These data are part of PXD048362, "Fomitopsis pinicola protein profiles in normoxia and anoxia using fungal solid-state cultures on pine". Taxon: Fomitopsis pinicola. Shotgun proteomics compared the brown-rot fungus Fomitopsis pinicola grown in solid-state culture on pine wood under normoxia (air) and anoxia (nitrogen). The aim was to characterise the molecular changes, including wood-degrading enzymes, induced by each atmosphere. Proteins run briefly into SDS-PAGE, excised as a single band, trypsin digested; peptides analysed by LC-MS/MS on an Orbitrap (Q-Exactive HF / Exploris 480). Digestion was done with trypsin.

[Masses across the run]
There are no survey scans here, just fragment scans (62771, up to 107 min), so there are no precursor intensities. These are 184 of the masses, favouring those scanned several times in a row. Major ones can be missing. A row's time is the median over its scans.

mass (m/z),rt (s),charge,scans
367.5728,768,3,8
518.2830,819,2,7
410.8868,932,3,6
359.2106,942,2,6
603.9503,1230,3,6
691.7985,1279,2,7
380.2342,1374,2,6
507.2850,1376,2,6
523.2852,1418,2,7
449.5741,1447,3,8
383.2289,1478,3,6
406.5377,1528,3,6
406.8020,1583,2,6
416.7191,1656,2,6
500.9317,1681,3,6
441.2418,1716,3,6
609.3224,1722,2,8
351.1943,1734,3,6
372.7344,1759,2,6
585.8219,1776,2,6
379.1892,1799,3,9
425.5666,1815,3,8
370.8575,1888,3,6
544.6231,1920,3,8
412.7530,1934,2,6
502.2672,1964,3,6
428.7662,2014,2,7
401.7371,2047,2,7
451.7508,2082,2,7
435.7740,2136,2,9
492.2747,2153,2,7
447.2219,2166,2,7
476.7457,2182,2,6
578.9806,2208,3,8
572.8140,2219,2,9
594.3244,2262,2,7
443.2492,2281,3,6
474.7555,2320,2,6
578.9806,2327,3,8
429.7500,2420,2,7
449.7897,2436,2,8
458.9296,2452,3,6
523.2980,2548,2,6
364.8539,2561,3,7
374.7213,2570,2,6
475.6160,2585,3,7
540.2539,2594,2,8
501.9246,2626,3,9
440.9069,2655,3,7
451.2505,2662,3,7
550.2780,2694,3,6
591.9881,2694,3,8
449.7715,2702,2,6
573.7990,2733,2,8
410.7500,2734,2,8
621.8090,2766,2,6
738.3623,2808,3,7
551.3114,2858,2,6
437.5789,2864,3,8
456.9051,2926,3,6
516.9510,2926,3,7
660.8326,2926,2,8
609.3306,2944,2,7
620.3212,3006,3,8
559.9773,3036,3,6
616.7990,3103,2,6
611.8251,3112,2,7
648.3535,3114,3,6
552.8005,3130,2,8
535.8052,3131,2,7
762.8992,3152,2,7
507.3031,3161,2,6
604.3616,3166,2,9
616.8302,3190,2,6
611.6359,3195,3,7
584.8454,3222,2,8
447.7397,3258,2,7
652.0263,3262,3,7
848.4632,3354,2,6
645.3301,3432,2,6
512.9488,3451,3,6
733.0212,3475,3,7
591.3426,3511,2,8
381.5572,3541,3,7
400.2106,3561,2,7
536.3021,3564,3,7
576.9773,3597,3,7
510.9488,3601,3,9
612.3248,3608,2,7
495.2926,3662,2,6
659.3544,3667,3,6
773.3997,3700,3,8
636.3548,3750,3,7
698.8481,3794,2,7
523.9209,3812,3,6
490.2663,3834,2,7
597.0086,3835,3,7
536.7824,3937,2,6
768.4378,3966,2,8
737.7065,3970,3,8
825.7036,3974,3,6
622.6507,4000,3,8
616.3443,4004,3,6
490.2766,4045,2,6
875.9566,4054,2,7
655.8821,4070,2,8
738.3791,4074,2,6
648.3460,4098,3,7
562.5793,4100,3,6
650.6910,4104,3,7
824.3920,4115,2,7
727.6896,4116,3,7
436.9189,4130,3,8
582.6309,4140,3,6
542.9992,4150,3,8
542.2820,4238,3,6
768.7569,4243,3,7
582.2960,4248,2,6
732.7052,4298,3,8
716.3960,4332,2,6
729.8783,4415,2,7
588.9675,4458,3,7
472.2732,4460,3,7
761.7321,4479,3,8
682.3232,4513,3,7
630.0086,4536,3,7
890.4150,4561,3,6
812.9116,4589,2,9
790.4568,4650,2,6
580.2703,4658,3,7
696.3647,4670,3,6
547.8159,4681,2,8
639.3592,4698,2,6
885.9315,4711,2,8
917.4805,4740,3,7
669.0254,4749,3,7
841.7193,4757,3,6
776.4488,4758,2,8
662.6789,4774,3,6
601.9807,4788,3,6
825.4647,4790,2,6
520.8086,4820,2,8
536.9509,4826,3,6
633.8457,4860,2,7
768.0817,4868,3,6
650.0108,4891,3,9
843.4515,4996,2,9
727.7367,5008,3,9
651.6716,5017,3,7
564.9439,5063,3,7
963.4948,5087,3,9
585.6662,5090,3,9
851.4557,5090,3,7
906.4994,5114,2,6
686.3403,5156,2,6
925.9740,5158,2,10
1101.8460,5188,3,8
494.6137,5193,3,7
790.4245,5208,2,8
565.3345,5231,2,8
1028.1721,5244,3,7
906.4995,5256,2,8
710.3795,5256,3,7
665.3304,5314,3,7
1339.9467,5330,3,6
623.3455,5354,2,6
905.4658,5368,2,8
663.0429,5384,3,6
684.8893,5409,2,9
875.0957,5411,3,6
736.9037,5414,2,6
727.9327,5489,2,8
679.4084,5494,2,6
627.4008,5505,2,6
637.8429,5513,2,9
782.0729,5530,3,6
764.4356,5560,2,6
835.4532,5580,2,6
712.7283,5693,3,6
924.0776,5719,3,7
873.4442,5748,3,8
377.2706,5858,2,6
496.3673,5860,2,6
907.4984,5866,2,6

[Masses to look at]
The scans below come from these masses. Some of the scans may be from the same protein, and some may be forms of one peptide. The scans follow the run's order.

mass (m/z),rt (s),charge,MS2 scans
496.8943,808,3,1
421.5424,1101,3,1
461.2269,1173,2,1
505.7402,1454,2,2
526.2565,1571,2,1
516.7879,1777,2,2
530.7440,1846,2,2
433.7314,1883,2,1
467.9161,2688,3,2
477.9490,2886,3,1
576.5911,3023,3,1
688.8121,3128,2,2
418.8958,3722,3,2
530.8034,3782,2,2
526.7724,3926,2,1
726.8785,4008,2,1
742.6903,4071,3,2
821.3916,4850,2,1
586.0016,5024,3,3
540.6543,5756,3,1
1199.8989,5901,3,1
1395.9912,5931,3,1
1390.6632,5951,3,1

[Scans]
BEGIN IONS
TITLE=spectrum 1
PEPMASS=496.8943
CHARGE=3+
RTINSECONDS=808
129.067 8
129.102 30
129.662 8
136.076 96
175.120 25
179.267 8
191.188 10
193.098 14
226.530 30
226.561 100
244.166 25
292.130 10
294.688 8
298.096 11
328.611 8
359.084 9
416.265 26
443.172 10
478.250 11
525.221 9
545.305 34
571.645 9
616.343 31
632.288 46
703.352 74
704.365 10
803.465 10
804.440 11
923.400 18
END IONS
Sequence: IC(+57.02)HNC(+57.02)TSAELQR
Match confidence: 90%
Peak labels: 175.120 (y1); 416.265 (y3); 545.305 (y4); 616.343 (y5); 525.221 (b4)

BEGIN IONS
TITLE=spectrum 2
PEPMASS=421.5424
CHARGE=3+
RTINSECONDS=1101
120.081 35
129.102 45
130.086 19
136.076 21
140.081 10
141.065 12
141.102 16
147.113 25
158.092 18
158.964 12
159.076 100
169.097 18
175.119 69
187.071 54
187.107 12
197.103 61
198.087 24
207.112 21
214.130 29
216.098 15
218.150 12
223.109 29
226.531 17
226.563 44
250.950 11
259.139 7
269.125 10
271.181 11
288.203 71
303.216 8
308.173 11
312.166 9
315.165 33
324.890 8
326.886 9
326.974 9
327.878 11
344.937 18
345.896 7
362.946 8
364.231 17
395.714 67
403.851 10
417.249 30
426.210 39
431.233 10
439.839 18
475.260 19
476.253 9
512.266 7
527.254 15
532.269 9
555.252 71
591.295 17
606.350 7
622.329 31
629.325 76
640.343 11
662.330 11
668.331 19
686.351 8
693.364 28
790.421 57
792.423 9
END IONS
Sequence: DAAGSAPAFGDRK
Match confidence: 99%
Peak labels: 147.113 (y1); 303.216 (y2); 475.260 (y4); 622.329 (y5); 693.364 (y6); 790.421 (y7); 395.714 (y7++); 431.233 (y8++); 187.071 (b2); 129.102 (y1-H2O); 130.086 (y1-NH3); 159.076 (a2); 198.087 (AGS-H2O internal); 216.098 (AGS internal); 120.081 (F immonium)

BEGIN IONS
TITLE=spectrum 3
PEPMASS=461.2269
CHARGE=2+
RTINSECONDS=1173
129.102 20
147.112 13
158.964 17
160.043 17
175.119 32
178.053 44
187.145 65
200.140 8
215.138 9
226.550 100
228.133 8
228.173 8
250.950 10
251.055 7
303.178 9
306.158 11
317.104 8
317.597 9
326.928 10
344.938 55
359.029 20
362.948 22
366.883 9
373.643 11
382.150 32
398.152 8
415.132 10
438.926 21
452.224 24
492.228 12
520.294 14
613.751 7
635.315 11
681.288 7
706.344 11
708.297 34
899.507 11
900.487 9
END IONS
Sequence: QSADTIMR
Match confidence: 85%
Peak labels: 175.119 (y1); 306.158 (y2); 520.294 (y4); 635.315 (y5); 706.344 (y6); 452.224 (p-H2O++)

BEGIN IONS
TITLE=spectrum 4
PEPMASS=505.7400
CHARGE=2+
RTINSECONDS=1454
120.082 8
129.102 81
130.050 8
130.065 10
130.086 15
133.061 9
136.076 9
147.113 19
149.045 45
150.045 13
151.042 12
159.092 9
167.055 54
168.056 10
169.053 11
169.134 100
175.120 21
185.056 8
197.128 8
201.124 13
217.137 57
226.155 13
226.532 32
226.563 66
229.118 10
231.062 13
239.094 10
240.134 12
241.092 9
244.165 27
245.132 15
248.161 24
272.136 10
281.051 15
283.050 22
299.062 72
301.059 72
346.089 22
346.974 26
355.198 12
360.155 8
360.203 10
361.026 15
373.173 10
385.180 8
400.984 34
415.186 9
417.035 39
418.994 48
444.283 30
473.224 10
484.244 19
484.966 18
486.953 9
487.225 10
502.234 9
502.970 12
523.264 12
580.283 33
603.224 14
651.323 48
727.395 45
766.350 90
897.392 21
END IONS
Sequence: LMDAGYANR
Match confidence: 99%
Peak labels: 175.120 (y1); 360.203 (y3); 523.264 (y4); 580.283 (y5); 651.323 (y6); 766.350 (y7); 897.392 (y8); 245.132 (b2); 272.136 (y2-NH3); 217.137 (a2); 136.076 (Y immonium)

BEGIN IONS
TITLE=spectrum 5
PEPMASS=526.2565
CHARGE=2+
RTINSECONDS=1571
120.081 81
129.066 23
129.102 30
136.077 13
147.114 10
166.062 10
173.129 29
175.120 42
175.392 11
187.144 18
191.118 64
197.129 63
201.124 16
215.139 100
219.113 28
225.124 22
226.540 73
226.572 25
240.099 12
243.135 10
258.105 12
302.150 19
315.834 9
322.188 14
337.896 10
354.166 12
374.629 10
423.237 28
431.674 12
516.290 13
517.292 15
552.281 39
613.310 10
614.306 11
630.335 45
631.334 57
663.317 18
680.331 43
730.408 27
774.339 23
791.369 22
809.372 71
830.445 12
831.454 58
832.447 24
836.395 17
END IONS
Sequence: EIEQETFR
Match confidence: 99%
Peak labels: 175.120 (y1); 322.188 (y2); 423.237 (y3); 552.281 (y4); 680.331 (y5); 809.372 (y6); 243.135 (b2); 663.317 (y5-NH3); 791.369 (y6-H2O); 225.124 (b2-H2O); 354.166 (b3-H2O); 215.139 (a2); 120.081 (F immonium)

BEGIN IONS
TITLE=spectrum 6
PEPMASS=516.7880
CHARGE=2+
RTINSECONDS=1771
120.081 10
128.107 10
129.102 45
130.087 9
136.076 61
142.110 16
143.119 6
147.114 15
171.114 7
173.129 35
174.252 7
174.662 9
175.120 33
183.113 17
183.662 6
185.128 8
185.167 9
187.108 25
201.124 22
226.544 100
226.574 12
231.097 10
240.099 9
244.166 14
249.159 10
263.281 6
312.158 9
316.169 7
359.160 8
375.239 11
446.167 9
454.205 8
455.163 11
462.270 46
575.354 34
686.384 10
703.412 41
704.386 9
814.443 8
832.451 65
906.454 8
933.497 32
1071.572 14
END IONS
Sequence: VTEQLSSLR
Match confidence: 99%
Peak labels: 175.120 (y1); 375.239 (y3); 462.270 (y4); 575.354 (y5); 703.412 (y6); 832.451 (y7); 933.497 (y8); 201.124 (b2); 686.384 (y6-NH3); 814.443 (y7-H2O); 183.113 (b2-H2O); 312.158 (b3-H2O); 173.129 (a2); 231.097 (TE internal); 359.160 (TEQ internal)

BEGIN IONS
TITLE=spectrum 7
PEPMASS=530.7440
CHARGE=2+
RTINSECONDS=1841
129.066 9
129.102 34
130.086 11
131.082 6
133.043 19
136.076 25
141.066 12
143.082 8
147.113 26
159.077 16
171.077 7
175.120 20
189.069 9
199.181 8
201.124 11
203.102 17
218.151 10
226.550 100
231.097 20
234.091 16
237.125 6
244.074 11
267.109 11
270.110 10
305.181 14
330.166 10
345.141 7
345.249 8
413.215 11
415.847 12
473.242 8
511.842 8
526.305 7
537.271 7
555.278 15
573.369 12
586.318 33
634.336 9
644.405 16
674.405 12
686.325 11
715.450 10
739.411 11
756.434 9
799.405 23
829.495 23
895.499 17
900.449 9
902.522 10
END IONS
Sequence: C(+57.02)TLMSYSAK
Match confidence: 99%
Peak labels: 147.113 (y1); 218.151 (y2); 305.181 (y3); 555.278 (y5); 686.325 (y6); 799.405 (y7); 900.449 (y8); 129.102 (y1-H2O); 130.086 (y1-NH3); 201.124 (y2-NH3); 537.271 (y5-H2O); 244.074 (b2-H2O); 133.043 (a1); 234.091 (a2); 136.076 (Y immonium)

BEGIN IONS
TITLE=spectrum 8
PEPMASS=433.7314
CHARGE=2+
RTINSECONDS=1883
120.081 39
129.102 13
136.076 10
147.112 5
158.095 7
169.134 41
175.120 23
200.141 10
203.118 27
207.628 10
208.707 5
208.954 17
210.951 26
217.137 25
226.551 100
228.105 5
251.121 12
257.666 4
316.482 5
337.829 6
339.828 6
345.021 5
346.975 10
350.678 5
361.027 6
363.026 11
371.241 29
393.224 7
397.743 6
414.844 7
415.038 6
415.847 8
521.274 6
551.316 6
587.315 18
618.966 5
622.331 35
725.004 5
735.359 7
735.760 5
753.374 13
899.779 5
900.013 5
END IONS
Sequence: LMTQFAR
Match confidence: 90%
Peak labels: 175.120 (y1); 393.224 (y3); 521.274 (y4); 622.331 (y5); 753.374 (y6); 158.095 (y1-NH3); 735.359 (y6-H2O); 217.137 (a2); 120.081 (F immonium)

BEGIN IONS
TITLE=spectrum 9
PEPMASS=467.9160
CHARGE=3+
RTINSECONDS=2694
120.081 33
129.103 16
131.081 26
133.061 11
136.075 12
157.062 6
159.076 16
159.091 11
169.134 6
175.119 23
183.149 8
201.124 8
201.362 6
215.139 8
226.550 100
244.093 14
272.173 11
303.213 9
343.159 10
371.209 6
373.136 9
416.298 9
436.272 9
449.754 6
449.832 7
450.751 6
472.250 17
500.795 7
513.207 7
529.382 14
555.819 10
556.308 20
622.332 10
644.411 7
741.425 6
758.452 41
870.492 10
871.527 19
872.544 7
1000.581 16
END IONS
Sequence: ASDQEINDLLKR
Match confidence: 99%
Peak labels: 175.119 (y1); 303.213 (y2); 416.298 (y3); 529.382 (y4); 644.411 (y5); 758.452 (y6); 871.527 (y7); 436.272 (y7++); 1000.581 (y8); 500.795 (y8++); 622.332 (y10++); 159.076 (b2); 741.425 (y6-NH3); 555.819 (y9-H2O++); 556.308 (y9-NH3++); 131.081 (a2); 244.093 (DQ internal); 343.159 (IND internal); 373.136 (DQE internal)

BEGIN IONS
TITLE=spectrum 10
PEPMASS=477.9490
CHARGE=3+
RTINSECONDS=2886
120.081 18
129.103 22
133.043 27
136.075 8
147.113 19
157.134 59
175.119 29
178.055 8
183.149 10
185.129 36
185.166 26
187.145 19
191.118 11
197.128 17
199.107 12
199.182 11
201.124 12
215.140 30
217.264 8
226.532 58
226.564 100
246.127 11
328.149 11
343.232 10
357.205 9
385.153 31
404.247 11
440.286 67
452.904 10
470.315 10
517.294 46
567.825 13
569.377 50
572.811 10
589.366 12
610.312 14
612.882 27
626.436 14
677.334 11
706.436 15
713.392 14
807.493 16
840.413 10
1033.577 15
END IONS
Sequence: ALITPETHPALLR
Match confidence: 99%
Peak labels: 175.119 (y1); 569.377 (y5); 706.436 (y6); 807.493 (y7); 404.247 (y7++); 1033.577 (y9); 517.294 (y9++); 567.825 (y10++); 185.129 (b2); 157.134 (a2); 328.149 (TPE internal)

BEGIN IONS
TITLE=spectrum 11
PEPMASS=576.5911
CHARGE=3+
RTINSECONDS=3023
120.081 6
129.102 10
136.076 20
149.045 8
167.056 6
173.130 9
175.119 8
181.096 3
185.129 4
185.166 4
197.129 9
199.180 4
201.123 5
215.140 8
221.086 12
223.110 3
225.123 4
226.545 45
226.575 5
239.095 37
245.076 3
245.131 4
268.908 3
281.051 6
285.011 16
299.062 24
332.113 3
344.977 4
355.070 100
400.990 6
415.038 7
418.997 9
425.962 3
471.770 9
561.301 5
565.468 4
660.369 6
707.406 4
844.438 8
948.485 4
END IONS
Sequence: unidentified

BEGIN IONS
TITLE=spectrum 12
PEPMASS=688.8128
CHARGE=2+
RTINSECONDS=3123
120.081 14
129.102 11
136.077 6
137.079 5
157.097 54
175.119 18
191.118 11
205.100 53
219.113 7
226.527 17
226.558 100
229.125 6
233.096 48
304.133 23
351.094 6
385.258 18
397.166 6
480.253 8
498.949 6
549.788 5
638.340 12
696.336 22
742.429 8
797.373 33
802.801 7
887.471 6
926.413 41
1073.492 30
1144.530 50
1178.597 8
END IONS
Sequence: TMAFETSESFAR
Match confidence: 99%
Peak labels: 175.119 (y1); 480.253 (y4); 696.336 (y6); 797.373 (y7); 926.413 (y8); 1073.492 (y9); 1144.530 (y10); 233.096 (b2); 304.133 (b3); 205.100 (a2); 191.118 (AF-CO internal); 219.113 (AF internal); 120.081 (F immonium)

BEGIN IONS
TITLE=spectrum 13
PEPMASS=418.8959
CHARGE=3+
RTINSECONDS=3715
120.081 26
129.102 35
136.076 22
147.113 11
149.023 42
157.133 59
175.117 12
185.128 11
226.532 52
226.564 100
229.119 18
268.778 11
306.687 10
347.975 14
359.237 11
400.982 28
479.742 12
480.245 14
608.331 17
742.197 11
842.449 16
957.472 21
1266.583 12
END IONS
Sequence: ALLDAYKDAFK
Match confidence: 99%
Peak labels: 147.113 (y1); 480.245 (y4); 608.331 (y5); 842.449 (y7); 957.472 (y8); 185.128 (b2); 129.102 (y1-H2O); 157.133 (a2); 120.081 (F immonium); 136.076 (Y immonium)

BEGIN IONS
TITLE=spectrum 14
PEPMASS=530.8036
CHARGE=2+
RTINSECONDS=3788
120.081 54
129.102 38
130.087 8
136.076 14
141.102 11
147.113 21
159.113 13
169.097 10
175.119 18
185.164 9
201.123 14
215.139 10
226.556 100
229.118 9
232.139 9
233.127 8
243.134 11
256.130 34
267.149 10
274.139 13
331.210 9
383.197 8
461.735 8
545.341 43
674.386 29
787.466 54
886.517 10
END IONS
Sequence: SSVLETIVGR
Match confidence: 99%
Peak labels: 175.119 (y1); 232.139 (y2); 331.210 (y3); 545.341 (y5); 674.386 (y6); 787.466 (y7); 274.139 (b3); 256.130 (b3-H2O)

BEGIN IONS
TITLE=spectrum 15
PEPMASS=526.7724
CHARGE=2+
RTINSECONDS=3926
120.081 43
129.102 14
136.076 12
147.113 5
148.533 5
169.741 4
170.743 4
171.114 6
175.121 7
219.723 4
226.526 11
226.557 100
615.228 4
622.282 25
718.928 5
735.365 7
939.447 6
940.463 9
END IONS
Sequence: LGFIGVMC(+57.02)R
Match confidence: 99%
Peak labels: 175.121 (y1); 622.282 (y5); 735.365 (y6); 939.447 (y8); 171.114 (b2); 120.081 (F immonium)

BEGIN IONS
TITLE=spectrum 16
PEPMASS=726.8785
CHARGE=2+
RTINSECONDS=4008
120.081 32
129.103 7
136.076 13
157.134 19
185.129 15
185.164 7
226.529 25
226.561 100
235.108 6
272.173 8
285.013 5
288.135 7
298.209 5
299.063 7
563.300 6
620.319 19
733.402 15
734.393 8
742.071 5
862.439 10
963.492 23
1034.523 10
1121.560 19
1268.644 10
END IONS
Sequence: ALFSATELGYQPR
Match confidence: 99%
Peak labels: 272.173 (y2); 563.300 (y4); 620.319 (y5); 733.402 (y6); 862.439 (y7); 963.492 (y8); 1034.523 (y9); 1121.560 (y10); 1268.644 (y11); 185.129 (b2); 157.134 (a2); 235.108 (FS internal); 120.081 (F immonium); 136.076 (Y immonium)

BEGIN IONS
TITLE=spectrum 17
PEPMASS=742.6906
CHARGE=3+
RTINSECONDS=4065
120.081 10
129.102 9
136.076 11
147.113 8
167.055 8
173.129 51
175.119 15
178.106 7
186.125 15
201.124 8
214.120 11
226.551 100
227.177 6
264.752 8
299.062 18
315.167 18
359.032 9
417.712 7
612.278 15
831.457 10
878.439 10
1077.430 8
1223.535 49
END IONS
Sequence: TVNVANSFGIPFEEDEKDSK
Match confidence: 60%
Peak labels: 147.113 (y1); 1223.535 (y10); 612.278 (y10++); 201.124 (b2); 315.167 (b3); 129.102 (y1-H2O); 173.129 (a2); 120.081 (F immonium)

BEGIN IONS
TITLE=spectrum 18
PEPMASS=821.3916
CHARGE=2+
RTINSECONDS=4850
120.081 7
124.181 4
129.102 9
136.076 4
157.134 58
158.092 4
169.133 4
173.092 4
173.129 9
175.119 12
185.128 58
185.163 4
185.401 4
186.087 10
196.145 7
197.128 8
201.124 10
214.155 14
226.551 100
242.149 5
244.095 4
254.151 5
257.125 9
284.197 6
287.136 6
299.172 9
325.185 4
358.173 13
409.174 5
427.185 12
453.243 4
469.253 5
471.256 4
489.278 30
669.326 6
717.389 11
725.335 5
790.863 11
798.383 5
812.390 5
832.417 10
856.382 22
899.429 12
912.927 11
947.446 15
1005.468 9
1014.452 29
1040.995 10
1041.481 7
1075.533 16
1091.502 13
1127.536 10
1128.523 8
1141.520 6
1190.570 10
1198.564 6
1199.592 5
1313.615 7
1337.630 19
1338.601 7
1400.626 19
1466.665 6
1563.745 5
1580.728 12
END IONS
Sequence: QLSDAIDTEAEFFR
Match confidence: 99%
Peak labels: 175.119 (y1); 469.253 (y3); 669.326 (y5); 798.383 (y6); 899.429 (y7); 1014.452 (y8); 1127.536 (y9); 1198.564 (y10); 1313.615 (y11); 1400.626 (y12); 242.149 (b2); 158.092 (y1-NH3); 427.185 (b4-NH3); 725.335 (b7-H2O); 214.155 (a2); 812.390 (p-H2O++); 120.081 (F immonium)

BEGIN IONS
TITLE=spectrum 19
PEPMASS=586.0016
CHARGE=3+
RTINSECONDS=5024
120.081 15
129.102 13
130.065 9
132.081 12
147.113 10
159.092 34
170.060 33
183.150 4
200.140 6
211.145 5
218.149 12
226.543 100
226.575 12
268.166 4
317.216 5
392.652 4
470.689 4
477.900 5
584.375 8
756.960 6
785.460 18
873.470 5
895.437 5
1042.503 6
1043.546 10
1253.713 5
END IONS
Sequence: WGVNRLEGFLGPLVAK
Match confidence: 90%
Peak labels: 147.113 (y1); 218.149 (y2); 317.216 (y3); 584.375 (y6); 785.460 (y15++); 129.102 (y1-H2O); 200.140 (y2-H2O); 895.437 (b8-NH3); 1042.503 (b9-NH3); 268.166 (LGP internal); 120.081 (F immonium); 159.092 (W immonium)

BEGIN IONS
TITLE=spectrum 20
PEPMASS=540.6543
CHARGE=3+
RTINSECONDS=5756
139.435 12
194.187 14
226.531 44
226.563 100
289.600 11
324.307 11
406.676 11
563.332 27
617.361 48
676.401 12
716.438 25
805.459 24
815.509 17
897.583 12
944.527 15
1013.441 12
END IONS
Sequence: LHAQLIEVVSELLR
Match confidence: 90%
Peak labels: 617.361 (y5); 716.438 (y6); 815.509 (y7); 944.527 (y8); 563.332 (b5); 676.401 (b6); 805.459 (b7)

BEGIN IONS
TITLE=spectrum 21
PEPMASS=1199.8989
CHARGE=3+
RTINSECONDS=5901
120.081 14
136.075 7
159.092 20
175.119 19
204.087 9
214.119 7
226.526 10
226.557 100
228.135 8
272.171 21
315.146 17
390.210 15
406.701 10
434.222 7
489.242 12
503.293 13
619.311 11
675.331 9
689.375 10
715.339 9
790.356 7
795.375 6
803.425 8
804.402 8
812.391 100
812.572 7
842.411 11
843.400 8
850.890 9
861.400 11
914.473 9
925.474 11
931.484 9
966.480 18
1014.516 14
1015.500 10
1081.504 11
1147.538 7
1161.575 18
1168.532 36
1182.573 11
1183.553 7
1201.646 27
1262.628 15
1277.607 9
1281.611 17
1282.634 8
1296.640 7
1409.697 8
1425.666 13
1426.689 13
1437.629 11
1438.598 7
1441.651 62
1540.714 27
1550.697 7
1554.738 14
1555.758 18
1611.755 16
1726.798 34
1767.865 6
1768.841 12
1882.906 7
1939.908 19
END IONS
Sequence: LSTADFDKLDDM(+15.99)TFTIGGVEYTFTANAQAWPR
Match confidence: 90%
Peak labels: 175.119 (y1); 272.171 (y2); 842.411 (y7); 1014.516 (y9); 1161.575 (y10); 1262.628 (y11); 1425.666 (y12); 1554.738 (y13); 1767.865 (y16); 1555.758 (y27++); 1168.532 (b21++); 861.400 (b8-NH3); 214.119 (GGV internal); 228.135 (IGG internal); 120.081 (F immonium); 136.075 (Y immonium); 159.092 (W immonium)

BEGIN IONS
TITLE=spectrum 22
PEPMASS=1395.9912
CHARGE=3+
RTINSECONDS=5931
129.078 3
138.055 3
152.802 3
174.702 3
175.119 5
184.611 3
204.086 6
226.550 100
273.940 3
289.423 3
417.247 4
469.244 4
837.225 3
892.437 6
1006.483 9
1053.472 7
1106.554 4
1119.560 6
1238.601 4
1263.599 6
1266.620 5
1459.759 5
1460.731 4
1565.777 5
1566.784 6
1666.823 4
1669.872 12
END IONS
Sequence: SLNTAIGGSTDYVYLVVSDM(+15.99)GSSGETGLEFINGMTWLER
Match confidence: 60%
Peak labels: 175.119 (y1); 417.247 (y3); 892.437 (y7); 1006.483 (y8); 1119.560 (y9); 1266.620 (y10); 1565.777 (y13); 1666.823 (y14); 469.244 (b5-H2O); 1566.784 (y13 isotope)

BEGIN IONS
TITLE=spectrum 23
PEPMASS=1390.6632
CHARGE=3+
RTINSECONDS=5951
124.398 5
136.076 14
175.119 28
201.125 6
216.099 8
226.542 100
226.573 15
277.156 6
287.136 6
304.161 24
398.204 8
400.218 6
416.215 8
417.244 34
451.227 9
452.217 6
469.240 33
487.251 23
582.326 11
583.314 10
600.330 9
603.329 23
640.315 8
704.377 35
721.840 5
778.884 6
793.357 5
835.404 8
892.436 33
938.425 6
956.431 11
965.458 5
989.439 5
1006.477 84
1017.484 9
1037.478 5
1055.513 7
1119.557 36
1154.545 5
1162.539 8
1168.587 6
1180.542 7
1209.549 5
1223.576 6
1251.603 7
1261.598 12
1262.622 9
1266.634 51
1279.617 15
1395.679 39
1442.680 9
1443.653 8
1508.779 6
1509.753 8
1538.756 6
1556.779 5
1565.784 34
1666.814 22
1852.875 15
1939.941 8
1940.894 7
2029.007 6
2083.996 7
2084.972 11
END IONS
Sequence: SLNTAIGGSTDYVYLVVSDMGSSGETGLEFINGMTWLER
Match confidence: 99%
Peak labels: 175.119 (y1); 304.161 (y2); 417.244 (y3); 603.329 (y4); 704.377 (y5); 835.404 (y6); 892.436 (y7); 1006.477 (y8); 1119.557 (y9); 1266.634 (y10); 1395.679 (y11); 1508.779 (y12); 1565.784 (y13); 1666.814 (y14); 1852.875 (y16); 1939.941 (y17); 2083.996 (y19); 201.125 (b2); 416.215 (b4); 487.251 (b5); 600.330 (b6); 1017.484 (b11); 1180.542 (b12); 1279.617 (b13); 1442.680 (b14); 287.136 (y2-NH3); 400.218 (y3-NH3); 989.439 (y8-NH3); 398.204 (b4-H2O); 469.240 (b5-H2O); 582.326 (b6-H2O); 583.314 (b6-NH3); 1162.539 (b12-H2O); 1261.598 (b13-H2O); 1538.756 (b15-NH3); 216.099 (NT internal); 277.156 (YL internal); 136.076 (Y immonium)

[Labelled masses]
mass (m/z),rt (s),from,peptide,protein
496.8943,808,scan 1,IC(+57.02)HNC(+57.02)TSAELQR,Dynamin protein dnm1 (S8EXQ4)
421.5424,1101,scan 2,DAAGSAPAFGDRK,Delta-aminolevulinic acid dehydratase (S8F668)
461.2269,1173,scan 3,QSADTIMR,Xylanolytic transcriptional activator regulatory domain-containing protein (S8F6I0)
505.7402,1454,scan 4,LMDAGYANR,Delta-aminolevulinic acid dehydratase (S8F668)
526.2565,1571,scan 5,EIEQETFR,Dynamin protein dnm1 (S8EXQ4)
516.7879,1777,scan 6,VTEQLSSLR,MPN domain-containing protein (S8DW98)
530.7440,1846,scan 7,C(+57.02)TLMSYSAK,Delta-aminolevulinic acid dehydratase (S8F668)
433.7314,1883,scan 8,LMTQFAR,Dynamin protein dnm1 (S8EXQ4)
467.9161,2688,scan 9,ASDQEINDLLKR,MPN domain-containing protein (S8DW98)
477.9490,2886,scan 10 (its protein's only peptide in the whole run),ALITPETHPALLR,AP complex subunit beta (A0A165TIF9) (rests on one peptide)
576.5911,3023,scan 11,unknown,-
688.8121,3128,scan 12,TMAFETSESFAR,Delta-aminolevulinic acid dehydratase (S8F668)
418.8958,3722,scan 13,ALLDAYKDAFK,Dynamin protein dnm1 (S8EXQ4)
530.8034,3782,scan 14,SSVLETIVGR,Dynamin protein dnm1 (S8EXQ4)
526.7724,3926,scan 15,LGFIGVMC(+57.02)R,Dynamin protein dnm1 (S8EXQ4)
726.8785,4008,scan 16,ALFSATELGYQPR,Xylanolytic transcriptional activator regulatory domain-containing protein (S8F6I0)
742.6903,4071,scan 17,TVNVANSFGIPFEEDEKDSK (uncertain),"MPN domain-containing protein (S8DW98), if the peptide is right"
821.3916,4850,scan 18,QLSDAIDTEAEFFR,Dynamin protein dnm1 (S8EXQ4)
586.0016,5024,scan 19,WGVNRLEGFLGPLVAK,Delta-aminolevulinic acid dehydratase (S8F668)
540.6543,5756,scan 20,LHAQLIEVVSELLR,Dynamin protein dnm1 (S8EXQ4)
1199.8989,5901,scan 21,LSTADFDKLDDM(+15.99)TFTIGGVEYTFTANAQAWPR,Peptidase A1 domain-containing protein (S8FUX5)
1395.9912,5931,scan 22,SLNTAIGGSTDYVYLVVSDM(+15.99)GSSGETGLEFINGMTWLER (uncertain),"Peptidase A1 domain-containing protein (S8FUX5), if the peptide is right"
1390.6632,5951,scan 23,SLNTAIGGSTDYVYLVVSDMGSSGETGLEFINGMTWLER,Peptidase A1 domain-containing protein (S8FUX5)

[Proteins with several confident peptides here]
- Scans 1, 5, 8, 13, 14, 15, 18 and 20: 8 peptides of Dynamin protein dnm1 (FOMPIDRAFT_1026234, S8EXQ4, Fomitopsis schrenkii). These scans cover residues 15-24, 77-84, 206-214, 224-237, 310-316, 416-427, 431-444 and 741-751 of its 761 residues.
- Scans 2, 4, 7, 12 and 19: 5 peptides of Delta-aminolevulinic acid dehydratase (FOMPIDRAFT_1153232, S8F668, Fomitopsis schrenkii). These scans cover residues 27-42, 155-172, 183-195 and 271-282 of its 302 residues.
- Scans 3 and 16: 2 peptides of Xylanolytic transcriptional activator regulatory domain-containing protein (FOMPIDRAFT_127432, S8F6I0, Fomitopsis schrenkii). These scans cover residues 363-370 and 433-445 of its 695 residues.
- Scans 6 and 9: 2 peptides of MPN domain-containing protein (FOMPIDRAFT_1019454, S8DW98, Fomitopsis schrenkii). These scans cover residues 111-122 and 199-207 of its 335 residues. Scan 17 may belong here too.
- Scans 21 and 23: 2 peptides of Peptidase A1 domain-containing protein (FOMPIDRAFT_1029561, S8FUX5, Fomitopsis schrenkii). These scans cover residues 327-397 of its 422 residues. Scan 22 may belong here too.